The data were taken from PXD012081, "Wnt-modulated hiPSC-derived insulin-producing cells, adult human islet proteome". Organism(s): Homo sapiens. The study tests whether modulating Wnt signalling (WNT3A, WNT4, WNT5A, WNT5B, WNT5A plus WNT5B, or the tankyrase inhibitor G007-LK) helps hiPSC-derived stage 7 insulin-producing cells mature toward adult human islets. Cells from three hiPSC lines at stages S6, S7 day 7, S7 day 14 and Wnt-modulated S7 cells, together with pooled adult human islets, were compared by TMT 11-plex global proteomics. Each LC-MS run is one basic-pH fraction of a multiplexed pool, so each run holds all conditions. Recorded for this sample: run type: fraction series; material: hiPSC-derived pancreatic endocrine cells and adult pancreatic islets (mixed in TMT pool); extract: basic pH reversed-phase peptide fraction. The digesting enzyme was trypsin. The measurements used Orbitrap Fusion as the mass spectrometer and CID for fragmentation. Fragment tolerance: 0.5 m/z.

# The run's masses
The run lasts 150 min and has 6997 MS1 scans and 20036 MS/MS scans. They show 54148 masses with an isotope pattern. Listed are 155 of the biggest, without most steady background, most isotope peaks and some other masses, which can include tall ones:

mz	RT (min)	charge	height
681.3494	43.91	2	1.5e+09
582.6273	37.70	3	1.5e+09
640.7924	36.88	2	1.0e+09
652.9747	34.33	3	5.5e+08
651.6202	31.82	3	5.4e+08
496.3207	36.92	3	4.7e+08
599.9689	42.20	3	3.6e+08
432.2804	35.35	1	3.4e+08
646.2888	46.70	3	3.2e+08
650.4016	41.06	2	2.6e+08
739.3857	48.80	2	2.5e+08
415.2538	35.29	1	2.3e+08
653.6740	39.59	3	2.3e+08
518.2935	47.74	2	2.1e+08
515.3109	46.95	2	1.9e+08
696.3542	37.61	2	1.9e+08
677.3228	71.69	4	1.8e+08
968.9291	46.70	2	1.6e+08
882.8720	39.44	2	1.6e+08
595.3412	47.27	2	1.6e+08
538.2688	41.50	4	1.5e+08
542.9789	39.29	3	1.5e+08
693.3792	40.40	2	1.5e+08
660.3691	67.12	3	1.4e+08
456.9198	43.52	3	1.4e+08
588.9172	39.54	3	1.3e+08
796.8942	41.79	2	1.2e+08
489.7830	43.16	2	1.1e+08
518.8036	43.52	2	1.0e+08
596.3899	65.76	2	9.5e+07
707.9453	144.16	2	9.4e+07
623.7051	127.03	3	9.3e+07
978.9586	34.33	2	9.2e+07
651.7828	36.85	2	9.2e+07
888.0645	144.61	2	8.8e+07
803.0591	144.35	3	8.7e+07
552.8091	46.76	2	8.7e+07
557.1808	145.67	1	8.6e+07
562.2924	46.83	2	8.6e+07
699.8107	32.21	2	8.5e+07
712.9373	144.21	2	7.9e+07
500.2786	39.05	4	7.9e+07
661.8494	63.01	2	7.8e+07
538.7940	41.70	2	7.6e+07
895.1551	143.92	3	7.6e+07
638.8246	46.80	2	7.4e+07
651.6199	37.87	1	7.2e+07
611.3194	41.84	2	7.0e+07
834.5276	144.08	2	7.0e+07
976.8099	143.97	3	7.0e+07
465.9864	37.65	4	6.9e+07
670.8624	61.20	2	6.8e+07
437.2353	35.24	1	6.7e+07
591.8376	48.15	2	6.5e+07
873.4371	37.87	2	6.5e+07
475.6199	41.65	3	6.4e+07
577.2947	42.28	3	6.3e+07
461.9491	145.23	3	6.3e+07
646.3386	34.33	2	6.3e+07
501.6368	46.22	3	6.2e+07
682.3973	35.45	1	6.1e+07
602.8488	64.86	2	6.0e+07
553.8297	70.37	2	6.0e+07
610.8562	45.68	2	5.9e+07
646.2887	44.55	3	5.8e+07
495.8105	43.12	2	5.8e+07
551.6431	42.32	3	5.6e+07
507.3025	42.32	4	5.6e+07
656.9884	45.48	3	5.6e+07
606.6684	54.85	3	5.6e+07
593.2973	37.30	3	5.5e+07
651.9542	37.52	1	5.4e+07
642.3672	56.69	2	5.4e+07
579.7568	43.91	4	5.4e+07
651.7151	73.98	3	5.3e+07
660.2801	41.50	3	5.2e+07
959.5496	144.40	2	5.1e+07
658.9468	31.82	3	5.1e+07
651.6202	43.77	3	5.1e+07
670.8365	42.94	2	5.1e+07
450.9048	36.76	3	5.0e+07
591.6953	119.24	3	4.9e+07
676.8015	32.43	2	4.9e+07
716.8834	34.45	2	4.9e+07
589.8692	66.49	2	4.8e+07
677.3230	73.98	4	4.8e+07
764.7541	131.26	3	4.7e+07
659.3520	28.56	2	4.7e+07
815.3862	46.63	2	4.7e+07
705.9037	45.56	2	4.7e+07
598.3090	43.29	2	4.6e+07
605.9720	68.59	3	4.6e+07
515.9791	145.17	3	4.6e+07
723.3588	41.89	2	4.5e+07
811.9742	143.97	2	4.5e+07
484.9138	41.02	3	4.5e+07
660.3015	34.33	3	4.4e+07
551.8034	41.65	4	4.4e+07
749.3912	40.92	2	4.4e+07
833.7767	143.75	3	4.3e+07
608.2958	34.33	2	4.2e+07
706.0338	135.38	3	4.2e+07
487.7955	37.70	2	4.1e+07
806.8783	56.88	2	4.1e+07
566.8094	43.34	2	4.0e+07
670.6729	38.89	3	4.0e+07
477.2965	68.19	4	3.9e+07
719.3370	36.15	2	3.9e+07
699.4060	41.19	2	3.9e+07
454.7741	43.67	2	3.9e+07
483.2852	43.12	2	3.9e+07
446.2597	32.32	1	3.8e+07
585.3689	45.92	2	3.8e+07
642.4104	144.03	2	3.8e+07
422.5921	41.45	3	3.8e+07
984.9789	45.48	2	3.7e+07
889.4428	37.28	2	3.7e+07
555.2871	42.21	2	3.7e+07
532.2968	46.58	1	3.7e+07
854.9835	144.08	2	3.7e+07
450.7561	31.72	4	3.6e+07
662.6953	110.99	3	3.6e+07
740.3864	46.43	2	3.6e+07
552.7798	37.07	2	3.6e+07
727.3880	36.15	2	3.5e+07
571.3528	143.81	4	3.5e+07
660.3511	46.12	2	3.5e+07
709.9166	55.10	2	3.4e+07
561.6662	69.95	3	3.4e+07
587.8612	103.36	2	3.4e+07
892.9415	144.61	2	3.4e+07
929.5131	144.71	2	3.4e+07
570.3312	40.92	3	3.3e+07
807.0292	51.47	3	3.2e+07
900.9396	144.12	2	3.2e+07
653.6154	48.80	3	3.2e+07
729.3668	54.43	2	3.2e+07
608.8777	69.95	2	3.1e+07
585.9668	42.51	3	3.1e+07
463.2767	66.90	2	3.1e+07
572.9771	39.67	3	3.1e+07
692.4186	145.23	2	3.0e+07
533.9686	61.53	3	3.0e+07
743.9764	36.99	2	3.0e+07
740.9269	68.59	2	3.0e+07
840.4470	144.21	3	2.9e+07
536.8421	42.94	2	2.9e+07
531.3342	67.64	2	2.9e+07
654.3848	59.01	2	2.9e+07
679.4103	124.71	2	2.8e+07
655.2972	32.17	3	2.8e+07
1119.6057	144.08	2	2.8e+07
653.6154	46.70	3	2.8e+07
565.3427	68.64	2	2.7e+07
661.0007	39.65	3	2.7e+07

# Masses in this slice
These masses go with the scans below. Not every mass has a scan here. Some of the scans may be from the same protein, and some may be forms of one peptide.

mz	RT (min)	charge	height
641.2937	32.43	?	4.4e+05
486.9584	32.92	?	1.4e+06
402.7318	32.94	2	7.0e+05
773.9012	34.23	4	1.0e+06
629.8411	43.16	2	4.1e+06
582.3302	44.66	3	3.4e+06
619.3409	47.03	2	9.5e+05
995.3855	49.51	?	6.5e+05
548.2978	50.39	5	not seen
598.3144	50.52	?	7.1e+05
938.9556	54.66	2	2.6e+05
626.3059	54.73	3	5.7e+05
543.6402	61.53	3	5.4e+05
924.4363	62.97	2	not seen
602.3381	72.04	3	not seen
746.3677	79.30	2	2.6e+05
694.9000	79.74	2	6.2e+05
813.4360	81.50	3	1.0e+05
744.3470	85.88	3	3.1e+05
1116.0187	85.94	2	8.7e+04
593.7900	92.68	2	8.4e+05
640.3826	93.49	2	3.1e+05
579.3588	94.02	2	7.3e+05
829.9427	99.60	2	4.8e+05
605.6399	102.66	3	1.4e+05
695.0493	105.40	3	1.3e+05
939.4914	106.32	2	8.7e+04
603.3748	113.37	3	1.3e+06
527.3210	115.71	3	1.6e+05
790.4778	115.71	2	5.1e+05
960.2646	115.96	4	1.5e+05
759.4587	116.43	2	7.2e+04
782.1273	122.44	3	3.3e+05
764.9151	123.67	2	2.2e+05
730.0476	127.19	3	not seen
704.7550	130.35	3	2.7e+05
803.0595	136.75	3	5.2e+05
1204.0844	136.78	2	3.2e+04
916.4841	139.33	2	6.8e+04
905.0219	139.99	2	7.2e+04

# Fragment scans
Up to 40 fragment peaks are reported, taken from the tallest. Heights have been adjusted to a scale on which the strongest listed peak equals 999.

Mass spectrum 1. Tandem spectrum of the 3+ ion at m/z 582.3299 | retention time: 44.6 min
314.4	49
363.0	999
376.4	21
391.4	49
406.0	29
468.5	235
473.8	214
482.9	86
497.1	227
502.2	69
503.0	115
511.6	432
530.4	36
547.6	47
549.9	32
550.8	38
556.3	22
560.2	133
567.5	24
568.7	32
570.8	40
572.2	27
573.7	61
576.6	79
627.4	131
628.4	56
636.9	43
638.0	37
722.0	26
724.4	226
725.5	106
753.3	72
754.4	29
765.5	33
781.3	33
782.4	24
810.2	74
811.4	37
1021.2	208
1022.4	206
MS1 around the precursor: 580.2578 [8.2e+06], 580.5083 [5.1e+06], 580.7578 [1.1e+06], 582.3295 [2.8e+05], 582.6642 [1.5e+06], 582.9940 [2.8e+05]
Leading candidate: (+229.16)-GPSGPQGPGGPPGPK(+229.16) (0.99)
Source protein: Collagen alpha-1(I) chain (COL1A1, P02452)
What each peak is: 363.0 [y5(2+)], 376.4 [y1], 468.5 [y8(2+)], 473.8 [b9-18(2+)], 482.9 [b9(2+)], 497.1 [y9(2+)], 502.2 [b10-18(2+)], 511.6 [b10(2+)], 530.4 [y3], 550.8 [b11-18(2+)], 560.2 [b11(2+)], 627.4 [y4], 628.4 [y4 M+1], 636.9 [b13(2+)], 724.4 [y5], 725.5 [y5 M+1], 753.3 [b6], 754.4 [b6 M+1], 781.3 [y6], 810.2 [b7], 811.4 [b7 M+1]

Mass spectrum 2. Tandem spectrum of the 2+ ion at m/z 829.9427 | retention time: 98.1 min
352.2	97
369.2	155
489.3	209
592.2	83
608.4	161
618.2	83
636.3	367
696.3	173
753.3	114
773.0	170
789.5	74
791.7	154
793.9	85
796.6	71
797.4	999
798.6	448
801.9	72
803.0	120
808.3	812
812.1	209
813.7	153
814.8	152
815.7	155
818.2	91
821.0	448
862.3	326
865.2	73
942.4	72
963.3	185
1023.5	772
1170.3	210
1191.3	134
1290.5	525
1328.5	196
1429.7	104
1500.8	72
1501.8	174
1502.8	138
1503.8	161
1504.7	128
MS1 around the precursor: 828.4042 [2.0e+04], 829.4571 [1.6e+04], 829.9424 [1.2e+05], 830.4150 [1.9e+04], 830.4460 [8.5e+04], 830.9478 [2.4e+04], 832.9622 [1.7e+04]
Leading candidate: (+229.16)-TGTFPETPMVPPR (0.99)
Source protein: 1-acyl-sn-glycerol-3-phosphate acyltransferase delta (AGPAT4, Q9NRZ5)
What each peak is: 352.2 [y3-17], 369.2 [y3], 489.3 [b3], 608.4 [a4], 618.2 [b4-18], 636.3 [b4], 696.3 [y6], 797.4 [y7], 798.6 [y7 M+1], 821.0 [prec-18(2+)], 862.3 [b6], 963.3 [b7], 1023.5 [y9], 1170.3 [y10], 1191.3 [b9], 1290.5 [b10], 1328.5 [y12]

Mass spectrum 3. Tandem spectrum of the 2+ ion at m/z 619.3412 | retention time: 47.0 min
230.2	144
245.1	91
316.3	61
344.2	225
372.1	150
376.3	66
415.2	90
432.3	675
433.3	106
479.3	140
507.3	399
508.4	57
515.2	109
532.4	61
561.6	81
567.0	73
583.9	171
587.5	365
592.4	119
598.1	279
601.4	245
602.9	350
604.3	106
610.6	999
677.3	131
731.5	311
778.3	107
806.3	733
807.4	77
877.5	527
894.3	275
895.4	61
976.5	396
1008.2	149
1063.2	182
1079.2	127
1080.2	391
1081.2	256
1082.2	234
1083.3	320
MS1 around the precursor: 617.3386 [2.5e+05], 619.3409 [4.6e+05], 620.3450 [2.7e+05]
Leading candidate: (+229.16)-NYLGEAVSR (0.99)
Source protein: Roundabout homolog 2 (ROBO2, Q9HCK4)
What each peak is: 245.1 [y2-17], 316.3 [a1], 344.2 [b1], 415.2 [y4-17], 432.3 [y4], 433.3 [y4 M+1], 479.3 [a2], 507.3 [b2], 508.4 [b2 M+1], 592.4 [a3], 601.4 [y6-17], 610.6 [prec-18(2+)], 677.3 [b4], 731.5 [y7], 806.3 [b5], 807.4 [b5 M+1], 877.5 [b6], 894.3 [y8], 895.4 [y8 M+1], 976.5 [b7]

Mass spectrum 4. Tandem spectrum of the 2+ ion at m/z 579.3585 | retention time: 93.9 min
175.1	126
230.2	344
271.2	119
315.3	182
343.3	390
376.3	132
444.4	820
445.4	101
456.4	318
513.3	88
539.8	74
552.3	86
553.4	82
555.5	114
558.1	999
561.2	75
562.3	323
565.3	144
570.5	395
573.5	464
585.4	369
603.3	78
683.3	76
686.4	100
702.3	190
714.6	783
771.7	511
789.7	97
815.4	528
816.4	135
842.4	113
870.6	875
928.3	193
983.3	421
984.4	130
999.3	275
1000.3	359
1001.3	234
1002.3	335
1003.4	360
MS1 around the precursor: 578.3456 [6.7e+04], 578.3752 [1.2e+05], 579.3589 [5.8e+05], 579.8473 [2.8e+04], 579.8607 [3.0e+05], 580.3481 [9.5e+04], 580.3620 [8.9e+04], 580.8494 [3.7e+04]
Leading candidate: (+229.16)-LLEEGVLR (0.99)
Source protein: Pyridoxal-dependent decarboxylase domain-containing protein 1 (PDXDC1, Q6P996)
What each peak is: 175.1 [y1], 271.2 [y2-17], 315.3 [a1], 343.3 [b1], 444.4 [y4], 445.4 [y4 M+1], 456.4 [b2], 555.5 [y5-18], 570.5 [prec-18(2+)], 573.5 [y5], 585.4 [b3], 702.3 [y6], 714.6 [b4], 771.7 [b5], 815.4 [y7], 816.4 [y7 M+1], 870.6 [b6]

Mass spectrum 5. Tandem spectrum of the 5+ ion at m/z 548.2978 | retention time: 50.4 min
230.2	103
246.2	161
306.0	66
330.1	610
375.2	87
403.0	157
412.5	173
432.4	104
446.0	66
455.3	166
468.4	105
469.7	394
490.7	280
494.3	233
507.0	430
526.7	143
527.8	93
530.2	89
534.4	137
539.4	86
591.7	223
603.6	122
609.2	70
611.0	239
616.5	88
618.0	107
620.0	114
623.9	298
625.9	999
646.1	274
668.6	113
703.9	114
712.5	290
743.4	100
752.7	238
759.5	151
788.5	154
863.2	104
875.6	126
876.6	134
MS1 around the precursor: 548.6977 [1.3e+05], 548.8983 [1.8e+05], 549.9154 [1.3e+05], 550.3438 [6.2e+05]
Leading candidate: (+229.16)-K(+229.16)REDC(+57.02)SPADK(+229.16)PYIDEAR (0.99)
Source protein: Carboxymethylenebutenolidase homolog (CMBL, Q96DG6)
What each peak is: 246.2 [y2], 375.2 [y3], 432.4 [y7(2+)], 446.0 [y9(3+)], 507.0 [b9(3+)], 603.6 [y5], 609.2 [b6-18(2+)], 611.0 [y8(2+)], 618.0 [b6(2+)], 625.9 [b10(3+)], 668.6 [y9(2+)], 752.7 [y11(2+)], 759.5 [b9(2+)]

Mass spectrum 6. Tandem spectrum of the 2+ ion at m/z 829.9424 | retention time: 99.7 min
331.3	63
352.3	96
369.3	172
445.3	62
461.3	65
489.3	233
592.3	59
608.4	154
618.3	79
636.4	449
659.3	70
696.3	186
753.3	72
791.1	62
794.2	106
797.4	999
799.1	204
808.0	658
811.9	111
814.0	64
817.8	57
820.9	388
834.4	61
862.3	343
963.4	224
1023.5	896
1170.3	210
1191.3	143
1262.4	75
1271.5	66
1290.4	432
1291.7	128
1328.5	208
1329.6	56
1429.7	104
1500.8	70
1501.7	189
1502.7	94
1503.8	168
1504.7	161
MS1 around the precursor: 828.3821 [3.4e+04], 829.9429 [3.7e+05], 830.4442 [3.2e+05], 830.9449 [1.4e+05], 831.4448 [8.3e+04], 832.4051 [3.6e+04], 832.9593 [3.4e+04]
Same precursor as scan 2, but 2 min later. Shared peaks include scan 2's b9, b10, y3, y6, y7, y9, y10 and y12.
Leading candidate: (+229.16)-TGTFPETPMVPPR (0.99)
Source protein: 1-acyl-sn-glycerol-3-phosphate acyltransferase delta (AGPAT4, Q9NRZ5)
What each peak is: 331.3 [b1], 369.3 [y3], 461.3 [a3], 489.3 [b3], 608.4 [a4], 618.3 [b4-18], 636.4 [b4 or y11(2+)], 696.3 [y6], 797.4 [y7], 820.9 [prec-18(2+)], 834.4 [a6], 862.3 [b6], 963.4 [b7], 1023.5 [y9], 1170.3 [y10], 1191.3 [b9], 1271.5 [y11], 1290.4 [b10], 1328.5 [y12], 1329.6 [y12 M+1]

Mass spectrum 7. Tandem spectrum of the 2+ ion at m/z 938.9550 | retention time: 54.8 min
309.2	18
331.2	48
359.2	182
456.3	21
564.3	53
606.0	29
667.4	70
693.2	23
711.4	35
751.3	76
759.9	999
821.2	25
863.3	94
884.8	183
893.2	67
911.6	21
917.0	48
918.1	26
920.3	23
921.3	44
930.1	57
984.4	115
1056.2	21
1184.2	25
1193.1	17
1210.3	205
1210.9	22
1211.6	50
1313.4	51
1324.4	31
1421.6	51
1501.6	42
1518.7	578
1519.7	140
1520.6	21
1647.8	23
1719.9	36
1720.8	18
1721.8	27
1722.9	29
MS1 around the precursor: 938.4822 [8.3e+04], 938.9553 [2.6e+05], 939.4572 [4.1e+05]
Leading candidate: (+229.16)-EPPNPEYQEFQNR (0.99)
Source protein: Atrial natriuretic peptide receptor 2 (NPR2, P20594)
What each peak is: 331.2 [a1], 359.2 [b1], 456.3 [b2], 564.3 [y4], 606.0 [y9(2+)], 667.4 [b4], 693.2 [y5], 711.4 [y11(2+)], 759.9 [y12(2+)], 821.2 [y6], 893.2 [b6], 930.1 [prec-18(2+)], 984.4 [y7], 1184.2 [b8], 1210.3 [y9], 1313.4 [b9], 1324.4 [y10], 1421.6 [y11], 1501.6 [y12-17], 1518.7 [y12], 1519.7 [y12 M+1]

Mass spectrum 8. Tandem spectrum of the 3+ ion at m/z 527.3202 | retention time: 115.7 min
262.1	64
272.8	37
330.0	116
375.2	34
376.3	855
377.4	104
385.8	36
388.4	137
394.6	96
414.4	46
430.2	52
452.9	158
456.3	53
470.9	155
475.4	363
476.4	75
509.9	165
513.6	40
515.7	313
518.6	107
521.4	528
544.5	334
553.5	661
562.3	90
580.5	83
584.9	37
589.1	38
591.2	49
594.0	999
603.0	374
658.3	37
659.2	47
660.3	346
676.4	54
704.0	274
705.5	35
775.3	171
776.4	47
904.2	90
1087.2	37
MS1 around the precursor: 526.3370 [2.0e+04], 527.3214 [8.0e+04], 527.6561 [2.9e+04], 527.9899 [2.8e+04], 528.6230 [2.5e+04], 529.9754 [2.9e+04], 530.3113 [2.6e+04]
Leading candidate: (+229.16)-TLFLAENSVK(+229.16) (0.99)
Source protein: Protein sidekick-2 (SDK2, Q58EX2)
What each peak is: 376.3 [y1], 377.4 [y1 M+1], 388.4 [b5(2+)], 394.6 [y5-18(2+) or y5-17(2+)], 452.9 [b6(2+)], 475.4 [y2], 476.4 [y2 M+1], 509.9 [b7(2+)], 521.4 [prec-18(3+)], 544.5 [b8-18(2+)], 553.5 [b8(2+)], 562.3 [y3], 591.2 [b3], 594.0 [b9-18(2+)], 603.0 [b9(2+)], 658.3 [y4-18], 775.3 [b5], 776.4 [b5 M+1], 904.2 [b6]

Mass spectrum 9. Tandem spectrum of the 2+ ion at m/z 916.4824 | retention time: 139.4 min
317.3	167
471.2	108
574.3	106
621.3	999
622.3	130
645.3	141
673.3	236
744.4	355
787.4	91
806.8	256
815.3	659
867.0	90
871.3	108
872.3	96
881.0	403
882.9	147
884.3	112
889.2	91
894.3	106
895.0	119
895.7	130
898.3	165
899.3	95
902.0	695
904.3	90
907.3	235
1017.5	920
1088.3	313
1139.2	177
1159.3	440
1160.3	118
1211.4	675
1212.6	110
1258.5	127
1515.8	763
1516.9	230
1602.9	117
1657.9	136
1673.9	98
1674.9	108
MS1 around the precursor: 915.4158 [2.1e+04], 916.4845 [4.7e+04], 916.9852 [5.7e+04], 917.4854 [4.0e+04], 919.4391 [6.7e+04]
Leading candidate: (+229.16)-SPC(+57.02)VAAPALDAFVER (0.99)
Source protein: Potassium channel subfamily K member 6 (KCNK6, Q9Y257)
What each peak is: 317.3 [b1], 574.3 [b3], 621.3 [y5], 622.3 [y5 M+1], 645.3 [a4], 673.3 [b4], 744.4 [b5], 787.4 [a6], 815.3 [b6], 884.3 [a7], 894.3 [b7-18], 907.3 [prec-18(2+)], 1017.5 [y9], 1088.3 [y10], 1159.3 [y11], 1160.3 [y11 M+1], 1211.4 [b10], 1258.5 [y12], 1515.8 [y14], 1516.9 [y14 M+1], 1657.9 [b14]

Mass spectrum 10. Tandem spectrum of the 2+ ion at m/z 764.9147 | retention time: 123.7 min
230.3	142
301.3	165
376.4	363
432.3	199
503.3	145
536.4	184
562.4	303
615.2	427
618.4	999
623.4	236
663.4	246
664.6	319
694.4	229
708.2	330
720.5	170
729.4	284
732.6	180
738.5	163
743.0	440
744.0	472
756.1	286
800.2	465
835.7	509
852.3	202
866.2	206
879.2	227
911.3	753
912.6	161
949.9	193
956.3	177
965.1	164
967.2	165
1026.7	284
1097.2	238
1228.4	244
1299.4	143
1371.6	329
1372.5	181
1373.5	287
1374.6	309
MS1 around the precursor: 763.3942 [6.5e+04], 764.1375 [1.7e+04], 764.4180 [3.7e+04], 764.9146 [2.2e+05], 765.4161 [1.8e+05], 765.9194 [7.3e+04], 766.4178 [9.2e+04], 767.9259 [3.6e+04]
Leading candidate: (+229.16)-AMADFTTWK(+229.16) (0.99)
Source protein: Midasin (MDN1, Q9NU22)
What each peak is: 301.3 [b1], 376.4 [y1], 432.3 [b2], 503.3 [b3], 562.4 [y2], 615.2 [y8(2+)], 618.4 [b4], 663.4 [y3], 756.1 [prec-18(2+)], 866.2 [b6], 911.3 [y5], 967.2 [b7], 1026.7 [y6], 1228.4 [y8]

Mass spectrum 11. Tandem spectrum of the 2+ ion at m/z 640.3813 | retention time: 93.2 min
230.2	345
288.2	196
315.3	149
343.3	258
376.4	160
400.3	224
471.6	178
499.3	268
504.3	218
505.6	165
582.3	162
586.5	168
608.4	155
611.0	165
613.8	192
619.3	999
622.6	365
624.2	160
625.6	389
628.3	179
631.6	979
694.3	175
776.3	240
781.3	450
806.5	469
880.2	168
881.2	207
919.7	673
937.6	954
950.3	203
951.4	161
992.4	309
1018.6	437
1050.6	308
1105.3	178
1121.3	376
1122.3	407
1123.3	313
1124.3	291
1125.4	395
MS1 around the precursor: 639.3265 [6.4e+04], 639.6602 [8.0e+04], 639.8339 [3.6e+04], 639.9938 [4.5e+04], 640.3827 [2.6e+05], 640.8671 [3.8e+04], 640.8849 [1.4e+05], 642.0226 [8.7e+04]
Leading candidate: (+229.16)-LGVSGYLVSR (0.99)
Source protein: 5'-3' exoribonuclease 1 (XRN1, Q8IZH2)
What each peak is: 315.3 [a1], 343.3 [b1], 400.3 [b2], 471.6 [a3], 499.3 [b3], 586.5 [b4], 631.6 [prec-18(2+)], 694.3 [y6], 781.3 [y7], 806.5 [b6], 919.7 [b7], 937.6 [y9], 1018.6 [b8]

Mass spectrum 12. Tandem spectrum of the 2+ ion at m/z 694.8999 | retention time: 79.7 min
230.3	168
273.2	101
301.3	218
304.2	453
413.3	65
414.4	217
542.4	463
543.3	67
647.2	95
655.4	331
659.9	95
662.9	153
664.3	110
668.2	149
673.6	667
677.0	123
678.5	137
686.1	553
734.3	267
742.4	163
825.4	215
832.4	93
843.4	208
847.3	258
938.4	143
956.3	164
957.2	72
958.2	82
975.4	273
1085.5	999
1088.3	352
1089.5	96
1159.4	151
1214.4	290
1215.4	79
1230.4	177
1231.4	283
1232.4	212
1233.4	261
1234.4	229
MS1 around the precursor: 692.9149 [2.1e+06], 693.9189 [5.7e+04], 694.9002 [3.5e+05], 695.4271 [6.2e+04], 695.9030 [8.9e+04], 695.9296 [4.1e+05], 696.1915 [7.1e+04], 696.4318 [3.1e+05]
Leading candidate: (+229.16)-ALQISTLEER (0.99)
Source protein: N-alpha-acetyltransferase 16, NatA auxiliary subunit (NAA16, Q6N069)
What each peak is: 273.2 [a1], 301.3 [b1], 304.2 [y2], 414.4 [b2], 542.4 [b3], 543.3 [b3 M+1], 647.2 [y5], 655.4 [b4], 686.1 [prec-18(2+)], 734.3 [y6], 742.4 [b5], 825.4 [b6-18], 843.4 [b6], 847.3 [y7], 938.4 [b7-18], 956.3 [b7], 957.2 [b7 M+1], 975.4 [y8], 1085.5 [b8], 1088.3 [y9], 1089.5 [y9 M+1], 1214.4 [b9], 1215.4 [b9 M+1]

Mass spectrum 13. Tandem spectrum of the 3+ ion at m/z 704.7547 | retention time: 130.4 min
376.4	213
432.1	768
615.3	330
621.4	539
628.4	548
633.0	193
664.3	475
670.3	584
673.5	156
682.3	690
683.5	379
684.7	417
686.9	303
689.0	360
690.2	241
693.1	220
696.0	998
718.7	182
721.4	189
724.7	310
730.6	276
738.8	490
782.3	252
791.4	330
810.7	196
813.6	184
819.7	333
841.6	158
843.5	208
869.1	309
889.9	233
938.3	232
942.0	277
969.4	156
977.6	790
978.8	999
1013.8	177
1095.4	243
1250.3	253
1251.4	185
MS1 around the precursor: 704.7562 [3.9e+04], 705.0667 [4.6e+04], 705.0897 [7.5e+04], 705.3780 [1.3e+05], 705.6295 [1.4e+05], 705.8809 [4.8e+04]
Leading candidate: (+229.16)-SLGAYISTLDK(+229.16)EK(+229.16) (0.95)
Source protein: Pyridoxal-dependent decarboxylase domain-containing protein 1 (PDXDC1, Q6P996)
What each peak is: 376.4 [y1], 721.4 [b5], 813.6 [y10(2+)], 869.1 [b12(2+)], 977.6 [y4]

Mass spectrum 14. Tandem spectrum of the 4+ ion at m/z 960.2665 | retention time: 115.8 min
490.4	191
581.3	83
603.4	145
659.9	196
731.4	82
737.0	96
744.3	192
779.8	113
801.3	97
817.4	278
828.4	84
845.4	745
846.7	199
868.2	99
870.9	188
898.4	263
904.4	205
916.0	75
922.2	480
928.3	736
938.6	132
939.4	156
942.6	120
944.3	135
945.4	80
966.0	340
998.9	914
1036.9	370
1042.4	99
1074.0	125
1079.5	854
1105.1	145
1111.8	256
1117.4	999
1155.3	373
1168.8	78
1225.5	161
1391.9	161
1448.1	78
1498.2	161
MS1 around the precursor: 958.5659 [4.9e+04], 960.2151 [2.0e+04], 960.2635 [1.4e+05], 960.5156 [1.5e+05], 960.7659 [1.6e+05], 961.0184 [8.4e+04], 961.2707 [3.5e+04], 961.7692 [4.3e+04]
Leading candidate: (+229.16)-EK(+229.16)EK(+229.16)DGETSGSQEDQLC(+57.02)TALVNQLNK(+229.16) (0.99)
Source protein: E3 ubiquitin-protein ligase UBR4 (UBR4, Q5T4S7)
What each peak is: 490.4 [y2], 603.4 [y3], 731.4 [y4], 737.0 [b14(3+)], 817.4 [a3], 828.4 [b3-17 or y5-17], 845.4 [y5 or b3], 846.7 [b9(2+)], 904.4 [b18(3+)], 944.3 [y6], 945.4 [y6 M+1], 998.9 [y23(3+) or b21(3+)], 1074.0 [y17(2+)], 1079.5 [b23(3+)], 1105.1 [b14(2+)], 1117.4 [y18(2+)], 1155.3 [b25(3+)], 1168.8 [b15(2+)], 1225.5 [b16(2+)], 1448.1 [b20(2+)]

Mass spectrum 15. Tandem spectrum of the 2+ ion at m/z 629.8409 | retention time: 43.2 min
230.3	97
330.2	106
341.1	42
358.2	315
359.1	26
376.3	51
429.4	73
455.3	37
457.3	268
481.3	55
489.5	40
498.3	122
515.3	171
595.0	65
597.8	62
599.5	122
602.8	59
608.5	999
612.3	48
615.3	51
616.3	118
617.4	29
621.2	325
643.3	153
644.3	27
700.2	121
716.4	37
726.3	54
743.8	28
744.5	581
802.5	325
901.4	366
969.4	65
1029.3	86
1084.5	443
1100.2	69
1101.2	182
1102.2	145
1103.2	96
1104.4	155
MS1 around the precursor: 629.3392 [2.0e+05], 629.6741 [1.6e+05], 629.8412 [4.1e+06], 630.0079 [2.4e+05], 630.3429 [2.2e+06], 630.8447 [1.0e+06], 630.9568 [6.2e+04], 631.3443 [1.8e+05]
Leading candidate: (+229.16)-QVWTPQDR (0.99)
Source protein: Midasin (MDN1, Q9NU22)
What each peak is: 330.2 [a1], 358.2 [b1], 359.1 [b1 M+1], 429.4 [a2], 457.3 [b2], 498.3 [y4-17], 515.3 [y4], 615.3 [a3], 616.3 [y5], 617.4 [y5 M+1], 621.2 [prec-18(2+)], 643.3 [b3], 644.3 [b3 M+1], 716.4 [a4], 726.3 [b4-18], 744.5 [b4], 802.5 [y6], 901.4 [y7], 969.4 [b6], 1084.5 [b7]

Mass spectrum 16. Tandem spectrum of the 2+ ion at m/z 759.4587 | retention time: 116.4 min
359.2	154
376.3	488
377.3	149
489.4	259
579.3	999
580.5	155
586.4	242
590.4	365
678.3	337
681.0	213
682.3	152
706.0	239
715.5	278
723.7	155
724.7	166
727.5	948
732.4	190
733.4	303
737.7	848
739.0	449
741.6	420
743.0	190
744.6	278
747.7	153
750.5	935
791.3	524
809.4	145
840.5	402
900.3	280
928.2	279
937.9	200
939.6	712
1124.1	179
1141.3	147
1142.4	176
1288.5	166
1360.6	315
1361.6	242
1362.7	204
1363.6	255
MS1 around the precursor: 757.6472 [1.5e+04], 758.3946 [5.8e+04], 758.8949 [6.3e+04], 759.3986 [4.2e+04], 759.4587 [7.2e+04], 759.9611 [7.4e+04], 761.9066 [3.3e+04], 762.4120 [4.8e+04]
Leading candidate: (+229.16)-FSDVLHTIK(+229.16) (0.99)
Source protein: 1-phosphatidylinositol 4,5-bisphosphate phosphodiesterase gamma-1 (PLCG1, P19174)
What each peak is: 359.2 [y1-17], 376.3 [y1], 489.4 [y2], 579.3 [b3], 590.4 [y3], 678.3 [b4], 727.5 [y4], 750.5 [prec-18(2+)], 840.5 [y5], 939.6 [y6]

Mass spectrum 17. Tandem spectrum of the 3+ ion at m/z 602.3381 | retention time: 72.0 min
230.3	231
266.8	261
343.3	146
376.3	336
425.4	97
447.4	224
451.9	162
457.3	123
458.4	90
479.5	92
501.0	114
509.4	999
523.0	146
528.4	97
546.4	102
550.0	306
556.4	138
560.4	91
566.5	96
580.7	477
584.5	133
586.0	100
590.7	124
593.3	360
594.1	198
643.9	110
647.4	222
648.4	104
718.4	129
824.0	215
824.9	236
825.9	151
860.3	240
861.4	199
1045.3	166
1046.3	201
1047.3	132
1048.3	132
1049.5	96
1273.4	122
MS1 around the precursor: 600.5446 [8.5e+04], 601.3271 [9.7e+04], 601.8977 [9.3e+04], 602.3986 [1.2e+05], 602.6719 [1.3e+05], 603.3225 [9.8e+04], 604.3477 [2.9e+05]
Leading candidate: (+229.16)-C(+57.02)LEENLGIDK(+229.16)R (0.50); alternatively (+229.16)-C(+57.02)LEEVEDLIVK(+229.16) (0.05); alternatively (+229.16)-LERQHWTM(+15.99)TK(+229.16) via the M+1 peak (0.05)
Different peptides fit this precursor.
Source protein: Excitatory amino acid transporter 2 (SLC1A2, P43004), if the peptide is right
What each peak is for the leading candidate: 266.8 [y2(2+)], 523.0 [y7(2+)], 647.4 [y3], 648.4 [y3 M+1]

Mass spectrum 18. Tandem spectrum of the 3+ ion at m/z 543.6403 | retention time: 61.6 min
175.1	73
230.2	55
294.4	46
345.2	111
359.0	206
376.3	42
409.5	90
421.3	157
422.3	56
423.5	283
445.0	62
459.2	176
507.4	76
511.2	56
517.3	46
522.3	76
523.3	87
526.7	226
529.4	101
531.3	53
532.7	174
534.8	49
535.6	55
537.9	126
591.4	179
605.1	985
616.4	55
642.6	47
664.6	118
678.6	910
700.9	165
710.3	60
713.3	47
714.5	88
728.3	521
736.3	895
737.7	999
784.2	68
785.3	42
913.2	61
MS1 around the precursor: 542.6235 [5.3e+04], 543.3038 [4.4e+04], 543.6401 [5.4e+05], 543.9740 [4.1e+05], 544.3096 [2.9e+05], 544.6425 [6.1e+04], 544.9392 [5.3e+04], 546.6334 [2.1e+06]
Leading candidate: (+229.16)-K(+229.16)EEAYEFVR (0.99)
Source protein: N-alpha-acetyltransferase 16, NatA auxiliary subunit (NAA16, Q6N069)
What each peak is: 175.1 [y1], 294.4 [b1(2+)], 359.0 [b2(2+)], 421.3 [y3], 422.3 [y3 M+1], 423.5 [b3(2+)], 459.2 [b4(2+)], 531.3 [b5-18(2+)], 537.9 [prec-18(3+)], 605.1 [b6(2+)], 678.6 [b7(2+)], 713.3 [y5], 728.3 [b8(2+)], 784.2 [y6], 785.3 [y6 M+1]

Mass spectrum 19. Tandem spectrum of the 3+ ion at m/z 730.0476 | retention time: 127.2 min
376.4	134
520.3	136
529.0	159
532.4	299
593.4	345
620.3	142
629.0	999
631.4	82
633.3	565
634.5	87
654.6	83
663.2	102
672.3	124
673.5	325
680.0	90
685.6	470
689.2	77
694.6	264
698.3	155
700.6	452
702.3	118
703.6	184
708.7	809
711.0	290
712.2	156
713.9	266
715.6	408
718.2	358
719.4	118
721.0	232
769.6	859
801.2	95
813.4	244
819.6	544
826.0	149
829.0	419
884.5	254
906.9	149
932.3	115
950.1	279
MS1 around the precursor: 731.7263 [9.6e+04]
Leading candidate: (+229.16)-AQDGVINEEALSVTELDR (0.90)
Source protein: Programmed cell death 6-interacting protein (PDCD6IP, Q8WUM4)
What each peak is: 532.4 [y4], 593.4 [b9(2+)], 629.0 [b10(2+)], 631.4 [y11(2+)], 633.3 [y5], 634.5 [y5 M+1], 685.6 [b11(2+)], 700.6 [b5], 769.6 [b13-18(2+)], 813.4 [b6], 819.6 [y7], 829.0 [b14(2+)], 884.5 [b15-18(2+)], 950.1 [b16(2+)]

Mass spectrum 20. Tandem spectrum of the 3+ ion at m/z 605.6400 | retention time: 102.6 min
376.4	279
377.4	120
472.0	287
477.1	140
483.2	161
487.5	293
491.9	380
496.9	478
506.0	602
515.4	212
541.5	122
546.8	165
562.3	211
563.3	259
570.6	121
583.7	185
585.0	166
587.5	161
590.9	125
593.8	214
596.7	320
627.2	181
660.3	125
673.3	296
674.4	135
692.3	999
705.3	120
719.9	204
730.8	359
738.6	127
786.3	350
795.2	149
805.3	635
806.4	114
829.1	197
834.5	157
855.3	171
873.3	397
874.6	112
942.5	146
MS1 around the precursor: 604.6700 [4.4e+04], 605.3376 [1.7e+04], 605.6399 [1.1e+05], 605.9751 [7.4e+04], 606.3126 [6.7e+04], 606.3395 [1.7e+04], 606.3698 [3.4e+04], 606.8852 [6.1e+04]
Leading candidate: (+229.16)-QEWISHIEEC(+57.02)VR (0.99)
Source protein: Pleckstrin homology domain-containing family F member 1 (PLEKHF1, Q96S99)
What each peak is: 472.0 [y7(2+)], 496.9 [b6-18(2+)], 506.0 [b6(2+)], 515.4 [y8(2+)], 562.3 [b7(2+)], 563.3 [y4 or y9-17(2+)], 627.2 [b8(2+)], 673.3 [b3], 674.4 [b3 M+1], 692.3 [y5], 786.3 [b4], 805.3 [y6], 806.4 [y6 M+1], 855.3 [b5-18], 873.3 [b5], 942.5 [y7]

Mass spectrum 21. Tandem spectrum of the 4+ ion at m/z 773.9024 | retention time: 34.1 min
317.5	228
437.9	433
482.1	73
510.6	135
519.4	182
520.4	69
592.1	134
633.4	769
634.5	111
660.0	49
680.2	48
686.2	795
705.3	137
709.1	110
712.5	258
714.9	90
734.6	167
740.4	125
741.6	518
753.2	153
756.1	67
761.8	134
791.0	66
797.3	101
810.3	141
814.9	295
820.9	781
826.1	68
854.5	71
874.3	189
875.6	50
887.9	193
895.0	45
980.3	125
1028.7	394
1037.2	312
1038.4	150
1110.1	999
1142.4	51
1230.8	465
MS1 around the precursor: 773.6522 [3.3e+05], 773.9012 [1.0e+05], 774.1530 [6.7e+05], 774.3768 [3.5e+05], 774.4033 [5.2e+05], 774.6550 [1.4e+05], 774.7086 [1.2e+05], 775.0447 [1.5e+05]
Leading candidate: (+229.16)-GPSGPQGP(+15.99)GGPP(+15.99)GP(+15.99)K(+229.16)GNSGEP(+15.99)GAP(+15.99)GSK(+229.16) (0.25); alternatively (+229.16)-GPSGPQGP(+15.99)GGP(+15.99)P(+15.99)GPK(+229.16)GNSGEP(+15.99)GAP(+15.99)GSK(+229.16) (0.10)
The fragments leave the site open.
Source protein: Collagen alpha-1(I) chain (COL1A1, P02452), if the peptide is right
What each peak is for the leading candidate: 317.5 [y4(2+)], 437.9 [y7(2+)], 633.4 [y4], 634.5 [y4 M+1], 660.0 [y12(2+)], 686.2 [y17(3+)], 705.3 [y18(3+)], 709.1 [b14(2+)], 753.2 [b6], 761.8 [y20(3+)], 810.3 [b7], 874.3 [y7], 887.9 [b15(2+)], 895.0 [y14(2+)], 980.3 [b9], 1028.7 [y17(2+)], 1037.2 [b10], 1038.4 [b10 M+1], 1110.1 [b20(2+)], 1142.4 [y20(2+)], 1230.8 [b23(2+)]

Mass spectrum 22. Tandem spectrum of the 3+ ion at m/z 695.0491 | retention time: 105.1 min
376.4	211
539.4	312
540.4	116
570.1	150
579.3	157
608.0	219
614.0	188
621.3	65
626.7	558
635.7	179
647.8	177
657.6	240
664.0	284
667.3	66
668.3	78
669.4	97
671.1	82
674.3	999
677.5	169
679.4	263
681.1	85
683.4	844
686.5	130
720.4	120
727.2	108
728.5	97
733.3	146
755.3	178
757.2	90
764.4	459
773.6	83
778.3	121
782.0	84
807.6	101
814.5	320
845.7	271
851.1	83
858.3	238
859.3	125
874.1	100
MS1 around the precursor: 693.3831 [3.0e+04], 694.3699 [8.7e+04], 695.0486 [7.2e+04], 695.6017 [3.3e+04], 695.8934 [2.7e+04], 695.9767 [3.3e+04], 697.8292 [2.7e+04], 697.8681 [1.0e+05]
Leading candidate: (+229.16)-LEGEVTPNSLSTSYK(+229.16) (0.99)
Source protein: Ankyrin repeat and KH domain-containing protein 1 (ANKHD1, Q8IWZ3)
What each peak is: 376.4 [y1], 539.4 [y2], 540.4 [y2 M+1], 635.7 [b10(2+)], 664.0 [y10(2+)], 778.3 [y12(2+)], 814.5 [y5]

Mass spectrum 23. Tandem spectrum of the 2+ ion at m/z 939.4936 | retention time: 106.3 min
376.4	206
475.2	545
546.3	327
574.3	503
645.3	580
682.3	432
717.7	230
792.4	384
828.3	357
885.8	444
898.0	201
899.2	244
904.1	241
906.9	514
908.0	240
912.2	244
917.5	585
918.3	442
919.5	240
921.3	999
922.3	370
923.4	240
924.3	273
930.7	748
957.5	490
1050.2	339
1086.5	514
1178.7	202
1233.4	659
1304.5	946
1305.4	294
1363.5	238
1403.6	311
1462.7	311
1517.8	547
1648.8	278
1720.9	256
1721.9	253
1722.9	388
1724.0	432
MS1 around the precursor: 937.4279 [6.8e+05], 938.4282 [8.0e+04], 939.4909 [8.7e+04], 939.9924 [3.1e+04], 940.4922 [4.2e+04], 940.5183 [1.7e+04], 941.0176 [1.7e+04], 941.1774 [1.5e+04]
Leading candidate: (+229.16)-MNVAFEEQNAVLQR (0.99)
Source protein: SWI/SNF-related matrix-associated actin-dependent regulator of chromatin subfamily E member 1-related (HMG20B, Q9P0W2)
What each peak is: 475.2 [b2], 546.3 [a3], 574.3 [b3], 645.3 [b4], 682.3 [y6-18], 792.4 [b5], 828.3 [y7], 921.3 [b6], 922.3 [b6 M+1], 930.7 [prec-18(2+)], 957.5 [y8], 1086.5 [y9], 1178.7 [b8], 1233.4 [y10], 1304.5 [y11], 1305.4 [y11 M+1], 1363.5 [b10], 1403.6 [y12], 1462.7 [b11], 1517.8 [y13]

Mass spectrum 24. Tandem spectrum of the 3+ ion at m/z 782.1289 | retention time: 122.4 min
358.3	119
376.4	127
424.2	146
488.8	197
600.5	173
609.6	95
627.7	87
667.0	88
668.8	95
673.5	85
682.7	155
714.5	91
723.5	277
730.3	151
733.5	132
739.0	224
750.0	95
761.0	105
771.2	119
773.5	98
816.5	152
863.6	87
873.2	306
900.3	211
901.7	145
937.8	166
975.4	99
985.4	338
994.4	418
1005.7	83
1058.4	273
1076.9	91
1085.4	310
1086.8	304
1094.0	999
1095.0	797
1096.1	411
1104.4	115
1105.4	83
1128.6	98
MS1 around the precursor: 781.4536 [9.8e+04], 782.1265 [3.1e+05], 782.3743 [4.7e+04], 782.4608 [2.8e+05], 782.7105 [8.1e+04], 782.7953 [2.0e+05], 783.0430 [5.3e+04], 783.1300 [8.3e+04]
Leading candidate: (+229.16)-QLENGEINIEELK(+229.16)K(+229.16) (0.99)
Source protein: Dual specificity calcium/calmodulin-dependent 3',5'-cyclic nucleotide phosphodiesterase 1B (PDE1B, Q01064)
What each peak is: 358.3 [b1 or y1-18], 376.4 [y1], 600.5 [b3], 609.6 [y6(2+)], 714.5 [b4], 733.5 [y2], 750.0 [b11(2+)], 771.2 [b5], 816.5 [y10(2+)], 873.2 [y11(2+)], 900.3 [b6], 937.8 [y12(2+)], 975.4 [y4], 985.4 [b13(2+)], 994.4 [y13(2+)]

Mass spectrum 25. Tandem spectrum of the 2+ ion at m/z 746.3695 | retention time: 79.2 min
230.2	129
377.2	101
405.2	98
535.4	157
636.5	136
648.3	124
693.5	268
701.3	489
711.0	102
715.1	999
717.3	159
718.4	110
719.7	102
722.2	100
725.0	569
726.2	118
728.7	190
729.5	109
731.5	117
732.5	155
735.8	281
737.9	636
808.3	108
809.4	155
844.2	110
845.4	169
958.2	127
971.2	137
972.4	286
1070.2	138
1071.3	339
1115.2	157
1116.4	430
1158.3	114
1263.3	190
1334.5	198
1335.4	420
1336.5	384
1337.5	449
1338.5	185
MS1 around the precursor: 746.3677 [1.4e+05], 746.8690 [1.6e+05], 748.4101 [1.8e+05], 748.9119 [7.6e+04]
Leading candidate: (+229.16)-FGTIC(+57.02)YVSC(+57.02)R (0.90)
Source protein: Sushi, von Willebrand factor type A, EGF and pentraxin domain-containing protein 1 (SVEP1, Q4LDE5)
What each peak is: 377.2 [b1], 648.3 [b4], 737.9 [prec-17(2+)], 808.3 [b5], 844.2 [y6], 971.2 [b6], 1070.2 [b7], 1115.2 [y9]

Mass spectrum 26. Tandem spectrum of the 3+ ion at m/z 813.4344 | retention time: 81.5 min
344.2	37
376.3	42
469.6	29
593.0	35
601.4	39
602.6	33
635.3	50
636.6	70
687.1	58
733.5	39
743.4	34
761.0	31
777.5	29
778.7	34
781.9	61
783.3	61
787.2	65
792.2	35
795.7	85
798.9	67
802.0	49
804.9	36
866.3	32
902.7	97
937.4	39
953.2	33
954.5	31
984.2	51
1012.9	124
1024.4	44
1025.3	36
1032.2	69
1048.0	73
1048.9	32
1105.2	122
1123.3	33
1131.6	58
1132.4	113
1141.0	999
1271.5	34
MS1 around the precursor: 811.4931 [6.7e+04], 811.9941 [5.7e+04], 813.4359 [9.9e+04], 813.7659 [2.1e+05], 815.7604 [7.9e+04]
Leading candidate: (+229.16)-NAGYC(+57.02)ASLTSC(+57.02)SGFK(+229.16)K(+229.16) (0.99)
Source protein: Lithostathine-1-beta (REG1B, P48304)
What each peak is: 344.2 [b1], 376.3 [y1], 593.0 [y6(2+)], 635.3 [b4], 687.1 [y8(2+)], 733.5 [y2], 743.4 [y9(2+)], 787.2 [y10(2+)], 795.7 [b5], 866.3 [b6], 902.7 [y12(2+)], 984.2 [y13(2+)], 1012.9 [y14(2+)], 1032.2 [b15(2+)], 1048.0 [y15(2+)]

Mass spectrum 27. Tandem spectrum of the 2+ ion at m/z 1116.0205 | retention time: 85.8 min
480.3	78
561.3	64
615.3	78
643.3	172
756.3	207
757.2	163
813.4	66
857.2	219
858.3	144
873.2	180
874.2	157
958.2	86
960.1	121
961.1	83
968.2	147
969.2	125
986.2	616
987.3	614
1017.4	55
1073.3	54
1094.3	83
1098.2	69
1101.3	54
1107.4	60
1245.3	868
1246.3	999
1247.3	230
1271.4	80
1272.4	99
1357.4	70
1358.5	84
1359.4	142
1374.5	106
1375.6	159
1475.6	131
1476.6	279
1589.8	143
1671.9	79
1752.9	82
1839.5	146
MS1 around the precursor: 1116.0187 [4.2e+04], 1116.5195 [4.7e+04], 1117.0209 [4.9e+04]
Leading candidate: (+229.16)-YSYLTEPGMSPQSPC(+57.02)ER (0.99)
Source protein: Isoform 2 of Ankyrin-3 (ANK3, Q12955-4) (or a close relative)
What each peak is: 561.3 [y4], 615.3 [a3], 643.3 [b3], 756.3 [b4], 857.2 [b5], 858.3 [b5 M+1], 873.2 [y7], 958.2 [a6], 960.1 [y8], 961.1 [y8 M+1], 968.2 [b6-18], 986.2 [b6], 1073.3 [y9-18], 1245.3 [y11], 1271.4 [b9], 1357.4 [y12-17], 1358.5 [b10], 1374.5 [y12], 1475.6 [y13]

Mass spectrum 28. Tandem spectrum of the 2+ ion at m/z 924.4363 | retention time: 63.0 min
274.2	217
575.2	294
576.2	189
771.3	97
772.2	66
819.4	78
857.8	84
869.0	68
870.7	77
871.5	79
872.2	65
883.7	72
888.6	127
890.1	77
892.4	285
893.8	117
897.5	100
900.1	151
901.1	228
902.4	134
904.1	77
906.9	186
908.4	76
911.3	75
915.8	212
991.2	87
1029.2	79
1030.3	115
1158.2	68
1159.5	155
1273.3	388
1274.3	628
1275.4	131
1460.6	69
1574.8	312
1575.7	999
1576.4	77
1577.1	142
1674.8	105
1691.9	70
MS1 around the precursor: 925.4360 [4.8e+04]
Leading candidate: (+229.16)-GQGWLEEEDGEDVR (0.90)
Source protein: Myosin light chain kinase, smooth muscle (MYLK, Q15746)
What each peak is: 274.2 [y2], 575.2 [y5], 771.3 [b5], 819.4 [y7], 900.1 [b6], 1029.2 [b7], 1273.3 [b9], 1574.8 [b12]

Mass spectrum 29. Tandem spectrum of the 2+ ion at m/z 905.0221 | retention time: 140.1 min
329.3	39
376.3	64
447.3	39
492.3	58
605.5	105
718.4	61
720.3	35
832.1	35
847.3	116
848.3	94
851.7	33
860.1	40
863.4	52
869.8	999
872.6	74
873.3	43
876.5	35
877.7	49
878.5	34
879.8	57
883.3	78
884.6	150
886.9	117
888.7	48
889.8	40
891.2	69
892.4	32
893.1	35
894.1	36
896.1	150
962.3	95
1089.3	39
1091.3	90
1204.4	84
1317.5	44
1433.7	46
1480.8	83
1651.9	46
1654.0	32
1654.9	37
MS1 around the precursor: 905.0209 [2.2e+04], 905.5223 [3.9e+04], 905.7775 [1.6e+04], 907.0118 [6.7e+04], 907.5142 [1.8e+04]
Leading candidate: (+229.16)-VYLLENGAC(+57.02)LAK(+229.16) (0.50); alternatively (+229.16)-VYLLENGAC(+57.02)IAK(+229.16) (0.50)
The sequence fits with Ile and with Leu.
Source protein: Regulating synaptic membrane exocytosis protein 3 (RIMS3, Q9UJD0) (or a close relative)
What each peak is for the leading candidate: 329.3 [b1], 376.3 [y1], 447.3 [y2], 492.3 [b2], 605.5 [b3], 718.4 [b4], 720.3 [y4], 847.3 [b5], 896.1 [prec-18(2+)], 962.3 [y7], 1091.3 [y8], 1204.4 [y9], 1317.5 [y10], 1433.7 [b11], 1480.8 [y11]

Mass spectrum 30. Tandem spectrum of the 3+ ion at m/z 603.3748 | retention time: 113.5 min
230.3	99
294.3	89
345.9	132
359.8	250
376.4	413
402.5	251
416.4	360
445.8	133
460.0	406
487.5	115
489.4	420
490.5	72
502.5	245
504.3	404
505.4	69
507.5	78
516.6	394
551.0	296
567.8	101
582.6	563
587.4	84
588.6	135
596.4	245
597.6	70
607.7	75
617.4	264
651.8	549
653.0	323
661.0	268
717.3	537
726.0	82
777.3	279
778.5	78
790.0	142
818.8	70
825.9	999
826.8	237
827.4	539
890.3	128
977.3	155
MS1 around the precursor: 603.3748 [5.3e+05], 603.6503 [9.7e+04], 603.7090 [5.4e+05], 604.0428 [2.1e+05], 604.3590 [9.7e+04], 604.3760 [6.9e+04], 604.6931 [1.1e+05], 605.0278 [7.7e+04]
Leading candidate: (+229.16)-K(+229.16)MISLC(+57.02)LQK(+229.16) (0.99)
Source protein: Serine/threonine-protein kinase OSR1 (OXSR1, O95747)
What each peak is: 294.3 [b1(2+)], 359.8 [b2(2+)], 376.4 [y1], 416.4 [b3(2+)], 445.8 [y5(2+)], 460.0 [b4(2+)], 489.4 [y6(2+)], 504.3 [y2], 505.4 [y2 M+1], 507.5 [b5-18(2+)], 516.6 [b5(2+)], 587.4 [b1], 596.4 [b6(2+)], 617.4 [y3], 717.3 [b8(2+)], 777.3 [y4], 890.3 [y5], 977.3 [y6]

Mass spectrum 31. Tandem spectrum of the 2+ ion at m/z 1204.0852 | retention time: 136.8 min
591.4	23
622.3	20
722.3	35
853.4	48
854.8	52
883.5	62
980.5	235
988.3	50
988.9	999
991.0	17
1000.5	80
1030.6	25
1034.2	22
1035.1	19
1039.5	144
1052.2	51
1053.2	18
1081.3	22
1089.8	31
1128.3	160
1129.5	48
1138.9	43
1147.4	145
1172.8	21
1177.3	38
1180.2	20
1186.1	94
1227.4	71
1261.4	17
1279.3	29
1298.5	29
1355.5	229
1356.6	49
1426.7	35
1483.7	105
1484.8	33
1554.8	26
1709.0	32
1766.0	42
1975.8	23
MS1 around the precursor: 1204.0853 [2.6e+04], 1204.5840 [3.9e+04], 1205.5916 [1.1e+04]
Leading candidate: (+42.01)-ADTTPNGPQGAGAVQFMMTNK(+229.16) (0.99)
Source protein: Transmembrane protein 33 (TMEM33, P57088)
What each peak is: 591.4 [y3], 722.3 [y4], 853.4 [y5], 854.8 [y14(2+)], 883.5 [y15(2+)], 988.9 [y17(2+)], 1000.5 [y6], 1030.6 [y18-18(2+)], 1039.5 [y18(2+)], 1052.2 [b11], 1053.2 [b11 M+1], 1128.3 [y7], 1129.5 [y7 M+1], 1147.4 [y20(2+)], 1180.2 [b13], 1227.4 [y8], 1261.4 [b14-18], 1279.3 [b14], 1298.5 [y9], 1355.5 [y10], 1356.6 [y10 M+1], 1426.7 [y11], 1483.7 [y12], 1484.8 [y12 M+1], 1554.8 [b16], 1709.0 [y14], 1766.0 [y15]

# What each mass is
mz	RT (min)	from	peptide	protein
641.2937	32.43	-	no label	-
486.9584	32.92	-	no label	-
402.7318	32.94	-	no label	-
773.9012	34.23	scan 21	(+229.16)-GPSGPQGP(+15.99)GGPP(+15.99)GP(+15.99)K(+229.16)GNSGEP(+15.99)GAP(+15.99)GSK(+229.16) (only a guess)	COL1A1, if the peptide is right
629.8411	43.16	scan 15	(+229.16)-QVWTPQDR	MDN1
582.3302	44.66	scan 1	(+229.16)-GPSGPQGPGGPPGPK(+229.16)	COL1A1
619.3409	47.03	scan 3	(+229.16)-NYLGEAVSR	ROBO2
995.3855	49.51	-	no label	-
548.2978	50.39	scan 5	(+229.16)-K(+229.16)REDC(+57.02)SPADK(+229.16)PYIDEAR	CMBL
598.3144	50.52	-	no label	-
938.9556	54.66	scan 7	(+229.16)-EPPNPEYQEFQNR	NPR2
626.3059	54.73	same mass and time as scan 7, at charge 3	(+229.16)-EPPNPEYQEFQNR	NPR2
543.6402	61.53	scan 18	(+229.16)-K(+229.16)EEAYEFVR	NAA16
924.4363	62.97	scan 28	(+229.16)-GQGWLEEEDGEDVR	MYLK
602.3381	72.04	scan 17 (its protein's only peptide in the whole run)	(+229.16)-C(+57.02)LEENLGIDK(+229.16)R (uncertain)	SLC1A2, if the peptide is right (rests on one peptide)
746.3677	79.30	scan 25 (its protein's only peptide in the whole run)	(+229.16)-FGTIC(+57.02)YVSC(+57.02)R	SVEP1 (rests on one peptide)
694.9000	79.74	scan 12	(+229.16)-ALQISTLEER	NAA16
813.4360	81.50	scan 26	(+229.16)-NAGYC(+57.02)ASLTSC(+57.02)SGFK(+229.16)K(+229.16)	REG1B
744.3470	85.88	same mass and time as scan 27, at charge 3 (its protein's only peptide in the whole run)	(+229.16)-YSYLTEPGMSPQSPC(+57.02)ER	ANK3 (or a close relative) (rests on one peptide)
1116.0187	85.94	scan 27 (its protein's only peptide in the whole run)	(+229.16)-YSYLTEPGMSPQSPC(+57.02)ER	ANK3 (or a close relative) (rests on one peptide)
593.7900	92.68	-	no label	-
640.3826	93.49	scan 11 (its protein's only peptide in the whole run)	(+229.16)-LGVSGYLVSR	XRN1 (rests on one peptide)
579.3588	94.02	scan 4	(+229.16)-LLEEGVLR	PDXDC1
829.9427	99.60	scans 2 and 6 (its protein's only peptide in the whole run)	(+229.16)-TGTFPETPMVPPR	AGPAT4 (rests on one peptide)
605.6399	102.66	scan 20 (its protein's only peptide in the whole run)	(+229.16)-QEWISHIEEC(+57.02)VR	PLEKHF1 (rests on one peptide)
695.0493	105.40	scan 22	(+229.16)-LEGEVTPNSLSTSYK(+229.16)	ANKHD1
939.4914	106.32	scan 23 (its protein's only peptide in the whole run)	(+229.16)-MNVAFEEQNAVLQR	HMG20B (rests on one peptide)
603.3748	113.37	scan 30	(+229.16)-K(+229.16)MISLC(+57.02)LQK(+229.16)	OXSR1
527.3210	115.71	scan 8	(+229.16)-TLFLAENSVK(+229.16)	SDK2
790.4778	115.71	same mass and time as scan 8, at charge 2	(+229.16)-TLFLAENSVK(+229.16)	SDK2
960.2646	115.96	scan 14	(+229.16)-EK(+229.16)EK(+229.16)DGETSGSQEDQLC(+57.02)TALVNQLNK(+229.16)	UBR4
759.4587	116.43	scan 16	(+229.16)-FSDVLHTIK(+229.16)	PLCG1
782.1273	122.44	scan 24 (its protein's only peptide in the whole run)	(+229.16)-QLENGEINIEELK(+229.16)K(+229.16)	PDE1B (rests on one peptide)
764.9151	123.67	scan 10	(+229.16)-AMADFTTWK(+229.16)	MDN1
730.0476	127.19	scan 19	(+229.16)-AQDGVINEEALSVTELDR	PDCD6IP
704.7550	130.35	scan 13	(+229.16)-SLGAYISTLDK(+229.16)EK(+229.16)	PDXDC1
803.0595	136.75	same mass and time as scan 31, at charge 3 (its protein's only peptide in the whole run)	(+42.01)-ADTTPNGPQGAGAVQFMMTNK(+229.16)	TMEM33 (rests on one peptide)
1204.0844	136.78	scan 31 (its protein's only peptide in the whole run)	(+42.01)-ADTTPNGPQGAGAVQFMMTNK(+229.16)	TMEM33 (rests on one peptide)
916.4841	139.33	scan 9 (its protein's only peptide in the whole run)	(+229.16)-SPC(+57.02)VAAPALDAFVER	KCNK6 (rests on one peptide)
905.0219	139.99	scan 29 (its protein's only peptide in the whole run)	(+229.16)-VYLLENGAC(+57.02)LAK(+229.16) (I or L uncertain)	RIMS3 (or a close relative) (rests on one peptide)

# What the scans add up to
- Scans 4 and 13: 2 peptides of Pyridoxal-dependent decarboxylase domain-containing protein 1 (PDXDC1, Q6P996). These scans cover residues 97-109 and 632-639 of its 788 residues.
- Scans 10 and 15: 2 peptides of Midasin (MDN1, Q9NU22). These scans cover residues 34-41 and 4473-4481 of its 5596 residues.
- Scans 12 and 18: 2 peptides of N-alpha-acetyltransferase 16, NatA auxiliary subunit (NAA16, Q6N069). These scans cover residues 62-70 and 267-276 of its 864 residues.